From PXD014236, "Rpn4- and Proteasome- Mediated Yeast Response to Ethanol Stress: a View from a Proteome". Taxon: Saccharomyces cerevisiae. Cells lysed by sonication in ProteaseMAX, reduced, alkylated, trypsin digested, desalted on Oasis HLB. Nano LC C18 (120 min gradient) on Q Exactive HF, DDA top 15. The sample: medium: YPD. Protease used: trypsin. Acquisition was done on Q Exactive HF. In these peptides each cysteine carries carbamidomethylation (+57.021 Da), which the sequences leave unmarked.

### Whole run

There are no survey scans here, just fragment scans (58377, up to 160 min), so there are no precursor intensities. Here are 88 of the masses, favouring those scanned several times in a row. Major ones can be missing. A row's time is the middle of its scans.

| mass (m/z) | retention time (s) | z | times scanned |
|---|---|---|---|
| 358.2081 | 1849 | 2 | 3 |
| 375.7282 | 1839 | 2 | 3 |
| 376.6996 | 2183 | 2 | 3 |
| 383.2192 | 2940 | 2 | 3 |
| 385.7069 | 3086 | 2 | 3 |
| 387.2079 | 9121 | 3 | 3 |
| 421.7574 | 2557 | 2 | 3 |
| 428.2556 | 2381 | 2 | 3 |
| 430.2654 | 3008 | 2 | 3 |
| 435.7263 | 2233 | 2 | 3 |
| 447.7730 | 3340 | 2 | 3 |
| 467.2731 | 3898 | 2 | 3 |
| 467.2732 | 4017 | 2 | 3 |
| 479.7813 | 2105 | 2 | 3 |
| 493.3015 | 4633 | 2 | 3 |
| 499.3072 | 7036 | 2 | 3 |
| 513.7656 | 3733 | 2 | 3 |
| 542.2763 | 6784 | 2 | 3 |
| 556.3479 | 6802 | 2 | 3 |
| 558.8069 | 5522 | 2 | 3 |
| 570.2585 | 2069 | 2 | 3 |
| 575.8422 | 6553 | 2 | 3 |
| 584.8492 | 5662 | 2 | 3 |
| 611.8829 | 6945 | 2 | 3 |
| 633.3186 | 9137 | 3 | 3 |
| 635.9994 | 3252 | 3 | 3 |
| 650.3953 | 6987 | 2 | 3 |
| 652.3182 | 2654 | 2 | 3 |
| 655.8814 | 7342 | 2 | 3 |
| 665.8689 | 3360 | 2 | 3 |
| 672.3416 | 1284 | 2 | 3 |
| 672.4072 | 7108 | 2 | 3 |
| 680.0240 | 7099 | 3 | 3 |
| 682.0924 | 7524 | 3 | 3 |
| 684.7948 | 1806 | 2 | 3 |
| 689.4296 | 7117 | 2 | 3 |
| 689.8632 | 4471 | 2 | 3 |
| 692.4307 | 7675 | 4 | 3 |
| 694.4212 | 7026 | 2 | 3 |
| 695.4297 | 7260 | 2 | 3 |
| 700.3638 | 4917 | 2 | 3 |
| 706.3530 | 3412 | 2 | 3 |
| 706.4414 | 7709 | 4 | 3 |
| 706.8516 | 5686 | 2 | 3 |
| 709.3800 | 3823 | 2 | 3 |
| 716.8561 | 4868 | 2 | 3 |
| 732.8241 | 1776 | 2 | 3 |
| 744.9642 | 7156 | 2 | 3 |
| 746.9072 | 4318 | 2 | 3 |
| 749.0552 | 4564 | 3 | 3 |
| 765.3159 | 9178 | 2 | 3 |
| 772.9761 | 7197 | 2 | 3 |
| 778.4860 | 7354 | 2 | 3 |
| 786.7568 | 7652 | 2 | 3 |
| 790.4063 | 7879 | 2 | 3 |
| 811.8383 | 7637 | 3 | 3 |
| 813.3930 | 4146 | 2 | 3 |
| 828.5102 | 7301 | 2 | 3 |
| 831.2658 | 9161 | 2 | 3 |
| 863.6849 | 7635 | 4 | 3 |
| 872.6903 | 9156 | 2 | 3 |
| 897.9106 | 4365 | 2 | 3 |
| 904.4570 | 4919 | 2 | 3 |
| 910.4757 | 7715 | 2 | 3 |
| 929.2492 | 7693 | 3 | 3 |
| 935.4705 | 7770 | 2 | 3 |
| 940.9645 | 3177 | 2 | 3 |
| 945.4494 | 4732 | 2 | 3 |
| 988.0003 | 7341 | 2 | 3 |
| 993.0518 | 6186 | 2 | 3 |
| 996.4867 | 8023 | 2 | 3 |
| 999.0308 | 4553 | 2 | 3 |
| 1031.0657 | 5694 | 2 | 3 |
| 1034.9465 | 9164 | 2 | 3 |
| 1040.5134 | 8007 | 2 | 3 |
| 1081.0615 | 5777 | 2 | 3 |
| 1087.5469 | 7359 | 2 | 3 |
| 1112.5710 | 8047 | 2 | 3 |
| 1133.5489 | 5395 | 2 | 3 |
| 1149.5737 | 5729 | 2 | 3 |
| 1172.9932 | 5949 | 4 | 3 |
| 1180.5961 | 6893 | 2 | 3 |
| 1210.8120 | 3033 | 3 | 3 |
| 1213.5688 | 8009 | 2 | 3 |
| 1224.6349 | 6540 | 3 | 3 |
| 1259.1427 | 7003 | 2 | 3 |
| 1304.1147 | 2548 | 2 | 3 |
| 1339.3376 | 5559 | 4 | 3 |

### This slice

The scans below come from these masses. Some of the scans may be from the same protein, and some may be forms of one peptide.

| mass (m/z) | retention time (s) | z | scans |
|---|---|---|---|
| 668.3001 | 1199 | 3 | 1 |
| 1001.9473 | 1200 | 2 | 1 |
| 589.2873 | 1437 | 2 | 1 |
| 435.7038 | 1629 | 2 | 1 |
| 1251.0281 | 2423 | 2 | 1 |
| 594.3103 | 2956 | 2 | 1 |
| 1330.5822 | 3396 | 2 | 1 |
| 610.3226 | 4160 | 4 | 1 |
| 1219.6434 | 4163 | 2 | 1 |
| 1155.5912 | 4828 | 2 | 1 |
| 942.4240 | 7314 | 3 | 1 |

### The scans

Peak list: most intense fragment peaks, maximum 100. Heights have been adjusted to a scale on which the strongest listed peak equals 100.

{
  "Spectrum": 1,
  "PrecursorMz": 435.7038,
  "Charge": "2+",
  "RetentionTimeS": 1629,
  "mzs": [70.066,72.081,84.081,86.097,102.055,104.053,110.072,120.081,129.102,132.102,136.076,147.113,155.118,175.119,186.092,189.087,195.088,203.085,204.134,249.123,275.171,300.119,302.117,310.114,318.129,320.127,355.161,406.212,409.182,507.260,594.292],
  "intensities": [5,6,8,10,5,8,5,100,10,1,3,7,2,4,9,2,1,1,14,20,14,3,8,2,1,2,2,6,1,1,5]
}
Peaks accounted for:
- 120.081: Imm-F
- 249.123: a2
- 275.171: y3
- 204.134: y2
- 129.102: y1-H2O
- 84.081: Imm-K-NH3
- 302.117: internal-STM-H2O
- 104.053: Imm-M
- 147.113: y1
- 406.212: y4
- 594.292: y6
- 102.055: Imm-E
- 300.119: internal-EST-H2O
- 189.087: internal-ST
- 320.127: internal-STM
- 507.260: y5
- 318.129: internal-EST
- 203.085: internal-MA
Proposed peptide: FESTMAGK - confident, 99%

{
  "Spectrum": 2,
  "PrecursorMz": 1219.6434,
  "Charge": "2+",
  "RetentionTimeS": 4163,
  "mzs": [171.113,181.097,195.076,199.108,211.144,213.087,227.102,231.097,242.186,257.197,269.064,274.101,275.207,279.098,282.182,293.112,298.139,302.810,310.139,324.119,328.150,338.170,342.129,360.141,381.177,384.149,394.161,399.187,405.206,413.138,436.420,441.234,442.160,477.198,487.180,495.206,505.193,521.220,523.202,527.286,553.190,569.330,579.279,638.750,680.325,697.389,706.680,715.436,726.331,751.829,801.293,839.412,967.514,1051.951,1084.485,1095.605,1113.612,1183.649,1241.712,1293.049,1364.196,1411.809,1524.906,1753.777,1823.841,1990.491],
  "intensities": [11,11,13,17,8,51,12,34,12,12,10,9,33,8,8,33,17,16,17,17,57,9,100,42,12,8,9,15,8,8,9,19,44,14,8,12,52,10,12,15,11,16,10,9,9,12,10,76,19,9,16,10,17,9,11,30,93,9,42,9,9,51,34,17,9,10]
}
Peaks accounted for:
- 342.129: b3-H2O
- 1113.612: y10
- 715.436: y6
- 328.150: internal-PTE
- 505.193: b4-H2O
- 1411.809: y13
- 213.087: b2-H2O
- 442.160: internal-YYD
- 1241.712: y11
- 360.141: b3
- 231.097: b2
- 1524.906: y14
- 293.112: internal-EY
- 275.207: y2
- 1095.605: y10-H2O
- 441.234: internal-PTEI
- 310.139: internal-PTE-H2O
- 298.139: internal-PEA
- 199.108: internal-TP
- 569.330: internal-PTEIK
- 801.293: b6
- 399.187: internal-PEAT
- 257.197: y2-H2O
- 242.186: internal-IK
- 227.102: internal-PE
- 523.202: b4
- 495.206: a4
- 1084.485: b9
- 181.097: internal-TP-H2O
- 171.113: internal-LG
- 394.161: internal-TEY
- 279.098: internal-YD
Proposed peptide: ETEYYDILGIKPEATPTEIKK - fairly confident, 90%

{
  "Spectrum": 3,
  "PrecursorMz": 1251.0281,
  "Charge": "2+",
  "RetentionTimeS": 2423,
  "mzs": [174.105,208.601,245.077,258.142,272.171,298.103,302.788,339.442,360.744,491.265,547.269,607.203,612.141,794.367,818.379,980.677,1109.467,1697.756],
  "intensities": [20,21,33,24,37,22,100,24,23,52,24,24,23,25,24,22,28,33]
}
Peaks accounted for:
- 491.265: y5
- 245.077: b2
- 1697.756: y16
- 794.367: y8
Proposed peptide: EDEEGTAATETEKADESTDGGMVK picked at isotope +1 - tentative, 60% / something unlisted - tentative, 40%

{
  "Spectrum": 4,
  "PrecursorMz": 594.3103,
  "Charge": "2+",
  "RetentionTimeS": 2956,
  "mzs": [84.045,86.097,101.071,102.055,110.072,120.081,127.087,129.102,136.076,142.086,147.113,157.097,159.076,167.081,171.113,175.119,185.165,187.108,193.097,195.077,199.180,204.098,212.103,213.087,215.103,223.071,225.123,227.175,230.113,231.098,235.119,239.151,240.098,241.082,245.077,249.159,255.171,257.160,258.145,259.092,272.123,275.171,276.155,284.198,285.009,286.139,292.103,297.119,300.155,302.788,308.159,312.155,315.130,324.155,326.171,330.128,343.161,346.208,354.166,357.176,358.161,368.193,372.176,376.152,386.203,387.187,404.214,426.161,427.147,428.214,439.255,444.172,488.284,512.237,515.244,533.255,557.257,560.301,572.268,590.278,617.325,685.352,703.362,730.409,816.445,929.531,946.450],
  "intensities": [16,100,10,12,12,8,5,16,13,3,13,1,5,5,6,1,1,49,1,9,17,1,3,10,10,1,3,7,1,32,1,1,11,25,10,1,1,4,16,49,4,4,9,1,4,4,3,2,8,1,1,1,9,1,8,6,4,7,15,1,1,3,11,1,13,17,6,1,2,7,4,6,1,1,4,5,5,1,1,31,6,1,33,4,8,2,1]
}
Peaks accounted for:
- 86.097: Imm-L/I
- 259.092: b2
- 703.362: y6
- 231.098: a2
- 590.278: y5
- 241.082: b2-H2O
- 387.187: y3-NH3
- 199.180: internal-LI-CO
- 258.145: y2-H2O
- 84.045: Imm-E-H2O
- 129.102: y1-H2O
- 354.166: b3-H2O
- 386.203: y3-H2O
- 147.113: y1
- 102.055: a1
- 372.176: b3
- 101.071: Imm-Q
- 315.130: internal-GEQ
- 276.155: y2
- 816.445: y7
- 300.155: internal-LGE
- 227.175: internal-LI
- 428.214: internal-LGEQ
- 404.214: y3
- 444.172: internal-GEQE
- 171.113: internal-LG
- 533.255: y4
- 515.244: y4-H2O
- 297.119: internal-GEQ-H2O
- 929.531: y8
- 572.268: y5-H2O
- 685.352: y6-H2O
- 284.198: internal-ILG
Proposed peptide: EELILGEQEK - confident, 99%

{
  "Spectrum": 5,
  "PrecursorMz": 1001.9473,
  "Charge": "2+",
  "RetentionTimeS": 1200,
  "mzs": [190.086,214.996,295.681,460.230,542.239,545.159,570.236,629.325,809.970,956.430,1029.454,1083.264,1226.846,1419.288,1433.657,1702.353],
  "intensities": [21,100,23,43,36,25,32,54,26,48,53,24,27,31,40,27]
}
Peaks accounted for:
- 629.325: y6
- 1029.454: b9-H2O
- 956.430: y9
- 1433.657: y13
- 542.239: a5
- 570.236: b5
Proposed peptide: AMETHPDKHPDDPDAQAK - tentative, 60% / something unlisted - tentative, 40%

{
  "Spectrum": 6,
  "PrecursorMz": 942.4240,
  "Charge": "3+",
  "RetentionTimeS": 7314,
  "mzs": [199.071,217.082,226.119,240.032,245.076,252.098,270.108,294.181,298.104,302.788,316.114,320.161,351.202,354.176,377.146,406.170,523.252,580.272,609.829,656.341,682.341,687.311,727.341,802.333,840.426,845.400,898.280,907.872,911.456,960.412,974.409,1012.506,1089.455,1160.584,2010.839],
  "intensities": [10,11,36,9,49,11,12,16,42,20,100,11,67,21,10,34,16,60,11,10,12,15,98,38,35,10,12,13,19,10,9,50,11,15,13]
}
Peaks accounted for:
- 316.114: b3
- 727.341: y7
- 351.202: y3
- 580.272: y6
- 1012.506: y10
- 245.076: b2
- 298.104: b3-H2O
- 226.119: internal-PQ
- 840.426: y8
- 354.176: internal-PQQ
- 911.456: y9
- 523.252: y5
- 294.181: y2
- 687.311: internal-PQQGFE
- 217.082: a2
- 320.161: internal-FTA
- 377.146: internal-FGGD
Proposed peptide: EDAVPQQGFEDASEYFTAIFGGDGFK - fairly confident, 90%

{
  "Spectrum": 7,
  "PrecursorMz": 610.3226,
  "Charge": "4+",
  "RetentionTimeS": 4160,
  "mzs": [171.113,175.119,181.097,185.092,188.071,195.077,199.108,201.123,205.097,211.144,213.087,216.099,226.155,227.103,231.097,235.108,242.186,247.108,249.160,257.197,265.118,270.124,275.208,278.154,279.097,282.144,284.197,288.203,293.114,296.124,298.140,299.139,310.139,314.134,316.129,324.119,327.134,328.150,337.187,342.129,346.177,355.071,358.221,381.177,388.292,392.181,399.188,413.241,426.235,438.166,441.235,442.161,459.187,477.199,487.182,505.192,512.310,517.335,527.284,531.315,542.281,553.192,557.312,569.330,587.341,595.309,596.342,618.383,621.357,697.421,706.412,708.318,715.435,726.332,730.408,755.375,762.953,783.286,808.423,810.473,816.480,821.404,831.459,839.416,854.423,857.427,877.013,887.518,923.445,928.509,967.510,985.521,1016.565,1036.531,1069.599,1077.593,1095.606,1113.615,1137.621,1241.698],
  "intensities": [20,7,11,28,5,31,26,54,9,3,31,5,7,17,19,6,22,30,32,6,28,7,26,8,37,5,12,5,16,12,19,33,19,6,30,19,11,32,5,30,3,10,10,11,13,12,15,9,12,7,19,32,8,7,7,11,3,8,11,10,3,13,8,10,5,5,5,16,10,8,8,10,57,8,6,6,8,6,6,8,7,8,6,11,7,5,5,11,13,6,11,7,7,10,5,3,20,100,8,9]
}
Same neutral mass as scan 2, in a different charge state and at about the same time. The peaks in common include that scan's b2, y2, y6 and y10.
Peaks accounted for:
- 1113.615: y10
- 715.435: y6
- 442.161: internal-YYD
- 328.150: internal-PTE
- 213.087: b2-H2O
- 342.129: b3-H2O
- 275.208: y2
- 1095.606: y10-H2O
- 441.235: internal-PTEI
- 310.139: internal-PTE-H2O
- 298.140: internal-PEA
- 231.097: b2
- 618.383: y5
- 399.188: internal-PEAT
- 388.292: y3
- 284.197: internal-ILG
- 426.235: internal-KPEA
- 392.181: internal-YDI
- 887.518: y8
- 505.192: b4-H2O
- 358.221: y6^2+
- 569.330: internal-PTEIK
- 621.357: y11^2+
- 697.421: y6-H2O
- 557.312: y10^2+
- 762.953: y14^2+
- 517.335: y4
- 706.412: y13^2+
- 816.480: y7
- 1016.565: y9
- 257.197: y2-H2O
- 783.286: b6-H2O
- 877.013: y16^2+
Proposed peptide: ETEYYDILGIKPEATPTEIKK - confident, 99%

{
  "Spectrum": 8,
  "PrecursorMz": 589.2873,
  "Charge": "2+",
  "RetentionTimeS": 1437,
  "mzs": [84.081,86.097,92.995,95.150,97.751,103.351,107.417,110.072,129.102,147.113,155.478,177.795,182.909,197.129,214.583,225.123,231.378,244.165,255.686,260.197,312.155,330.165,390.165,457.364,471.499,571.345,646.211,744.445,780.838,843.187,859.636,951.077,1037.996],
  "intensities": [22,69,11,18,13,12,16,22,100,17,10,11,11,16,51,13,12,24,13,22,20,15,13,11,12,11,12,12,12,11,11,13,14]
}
Peaks accounted for: no ion series assigned
Proposed peptide: unassigned

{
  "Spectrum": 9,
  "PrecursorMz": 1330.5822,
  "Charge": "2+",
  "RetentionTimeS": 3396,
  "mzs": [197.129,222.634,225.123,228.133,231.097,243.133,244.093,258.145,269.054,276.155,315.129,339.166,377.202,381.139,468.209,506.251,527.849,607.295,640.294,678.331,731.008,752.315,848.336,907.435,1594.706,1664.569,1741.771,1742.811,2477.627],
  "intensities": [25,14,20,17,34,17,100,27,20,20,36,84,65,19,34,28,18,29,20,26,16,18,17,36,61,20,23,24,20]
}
Peaks accounted for:
- 244.093: internal-NE
- 339.166: b3-H2O
- 377.202: y3
- 1594.706: y15
- 907.435: y9
- 315.129: internal-NEA
- 231.097: internal-TE
- 468.209: b4-H2O
- 607.295: y5
- 258.145: y2-H2O
- 678.331: y6
- 1741.771: y16
- 276.155: y2
- 640.294: b6-H2O
- 225.123: b2-H2O
- 243.133: b2
- 228.133: internal-LN
Proposed peptide: ELNEATEMFGKEDEEGTAATETEK picked at isotope +1 - fairly confident, 90%

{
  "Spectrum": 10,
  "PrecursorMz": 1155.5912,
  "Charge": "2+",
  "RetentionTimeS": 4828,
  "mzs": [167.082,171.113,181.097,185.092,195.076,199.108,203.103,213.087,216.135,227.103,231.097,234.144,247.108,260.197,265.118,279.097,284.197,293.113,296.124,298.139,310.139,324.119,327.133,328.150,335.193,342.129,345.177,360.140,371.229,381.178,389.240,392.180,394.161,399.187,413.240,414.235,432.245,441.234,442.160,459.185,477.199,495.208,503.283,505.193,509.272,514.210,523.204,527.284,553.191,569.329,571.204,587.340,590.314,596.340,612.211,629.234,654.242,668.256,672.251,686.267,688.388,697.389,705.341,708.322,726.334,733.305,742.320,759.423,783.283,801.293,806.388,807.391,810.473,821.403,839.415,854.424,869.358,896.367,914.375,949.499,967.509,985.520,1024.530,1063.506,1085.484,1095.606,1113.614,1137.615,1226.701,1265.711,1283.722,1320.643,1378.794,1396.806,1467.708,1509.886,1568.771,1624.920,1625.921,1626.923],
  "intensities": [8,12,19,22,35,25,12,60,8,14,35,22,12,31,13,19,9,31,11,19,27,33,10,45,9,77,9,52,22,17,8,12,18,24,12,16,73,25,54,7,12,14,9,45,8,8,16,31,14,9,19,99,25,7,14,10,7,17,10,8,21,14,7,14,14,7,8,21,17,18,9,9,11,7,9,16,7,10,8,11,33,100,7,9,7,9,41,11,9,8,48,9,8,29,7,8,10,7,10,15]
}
Against scan 7, the neutral mass is about 128.09 Da lighter. Recurring here: that scan's b2. Moved by the same mass: that scan's y3 to 260.197 (y2 here), y4 to 389.240 (y3 here), y6 to 587.340 (y5 here), y7 to 688.388 (y6 here), y8 to 759.423 (y7 here).
Peaks accounted for:
- 985.520: y9
- 587.340: y5
- 342.129: b3-H2O
- 213.087: b2-H2O
- 442.160: internal-YYD
- 360.140: b3
- 1283.722: y12
- 328.150: internal-PTE
- 505.193: b4-H2O
- 1113.614: y10
- 231.097: b2
- 967.509: y9-H2O
- 260.197: y2
- 293.113: internal-EY
- 1396.806: y13
- 310.139: internal-PTE-H2O
- 441.234: internal-PTEI
- 199.108: internal-TP
- 399.187: internal-PEAT
- 371.229: y3-H2O
- 759.423: y7
- 688.388: y6
- 298.139: internal-PEA
- 571.204: internal-EYYD
- 181.097: internal-TP-H2O
- 279.097: internal-YD
- 394.161: internal-TEY
- 801.293: b6
- 668.256: b5-H2O
- 783.283: b6-H2O
- 523.204: b4
- 1626.923: y15 2nd isotope
- 227.103: internal-PE
- 495.208: a4
- 265.118: internal-EY-CO
- 171.113: internal-LG
- 392.180: internal-YDI
- 203.103: a2
- 327.133: internal-YY
- 896.367: b7-H2O
- 1625.921: y15 isotope
- 569.329: y5-H2O
- 1226.701: y11
- 1095.606: y10-H2O
- 284.197: internal-ILG
- 1265.711: y12-H2O
- 389.240: y3
- 914.375: b7
- 1378.794: y13-H2O
- 686.267: b5
- 1509.886: y14
- 1624.920: y15
Proposed peptide: ETEYYDILGIKPEATPTEIK - confident, 99%

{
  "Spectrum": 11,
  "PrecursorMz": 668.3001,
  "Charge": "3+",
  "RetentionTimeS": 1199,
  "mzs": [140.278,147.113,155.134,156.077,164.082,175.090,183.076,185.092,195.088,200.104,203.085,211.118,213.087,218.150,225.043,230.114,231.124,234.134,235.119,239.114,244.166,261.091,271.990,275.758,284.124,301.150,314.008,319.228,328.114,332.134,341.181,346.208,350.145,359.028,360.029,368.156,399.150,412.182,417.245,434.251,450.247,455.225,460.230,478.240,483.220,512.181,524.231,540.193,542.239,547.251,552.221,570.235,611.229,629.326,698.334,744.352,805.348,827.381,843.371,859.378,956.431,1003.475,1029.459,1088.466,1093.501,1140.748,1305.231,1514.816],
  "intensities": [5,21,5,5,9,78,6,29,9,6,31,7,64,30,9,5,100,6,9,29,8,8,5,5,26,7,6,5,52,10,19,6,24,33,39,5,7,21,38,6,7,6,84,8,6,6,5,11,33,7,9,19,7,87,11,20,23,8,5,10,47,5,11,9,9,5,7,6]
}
Peaks accounted for:
- 629.326: y6
- 175.090: a2
- 328.114: internal-PDD
- 956.431: y9
- 417.245: y4
- 542.239: a5
- 203.085: b2
- 218.150: y2
- 284.124: internal-PDA
- 350.145: internal-HPD
- 412.182: internal-PDAQ
- 147.113: y1
- 744.352: y7
- 341.181: internal-PDK
- 570.235: b5
- 540.193: internal-PDDPD
- 1029.459: b9-H2O
- 859.378: y8
- 552.221: b5-H2O
- 827.381: y15-H2O^2+
- 478.240: internal-HPDK
- 547.251: y10^2+
- 399.150: internal-DPDA
- 611.229: internal-PDDPDA
- 483.220: internal-PDAQA
- 346.208: y3
- 368.156: internal-ETH
Proposed peptide: AMETHPDKHPDDPDAQAK - confident, 99%

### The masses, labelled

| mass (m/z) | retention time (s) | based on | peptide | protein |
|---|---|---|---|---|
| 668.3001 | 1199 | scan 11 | AMETHPDKHPDDPDAQAK | CAJ1 |
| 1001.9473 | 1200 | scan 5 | AMETHPDKHPDDPDAQAK (uncertain) | CAJ1, if the peptide is right |
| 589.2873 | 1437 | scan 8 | unlabelled | - |
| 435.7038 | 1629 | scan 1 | FESTMAGK | CAJ1 |
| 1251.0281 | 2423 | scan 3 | EDEEGTAATETEKADESTDGGMVK picked at isotope +1 (uncertain) | CAJ1, if the peptide is right |
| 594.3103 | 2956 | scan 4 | EELILGEQEK | CAJ1 |
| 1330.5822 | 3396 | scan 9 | ELNEATEMFGKEDEEGTAATETEK picked at isotope +1 | CAJ1 |
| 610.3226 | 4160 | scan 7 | ETEYYDILGIKPEATPTEIKK | CAJ1 |
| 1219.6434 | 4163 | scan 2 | ETEYYDILGIKPEATPTEIKK | CAJ1 |
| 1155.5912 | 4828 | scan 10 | ETEYYDILGIKPEATPTEIK | CAJ1 |
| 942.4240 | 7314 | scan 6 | EDAVPQQGFEDASEYFTAIFGGDGFK | CAJ1 |

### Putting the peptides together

- Scans 1, 2, 4, 6, 7, 9, 10 and 11: 7 peptides of Protein CAJ1 (CAJ1, P39101). These scans cover residues 4-24, 30-47, 73-98, 109-132, 300-307 and 373-382 of its 391 residues. Scans 3 and 5 may belong here too.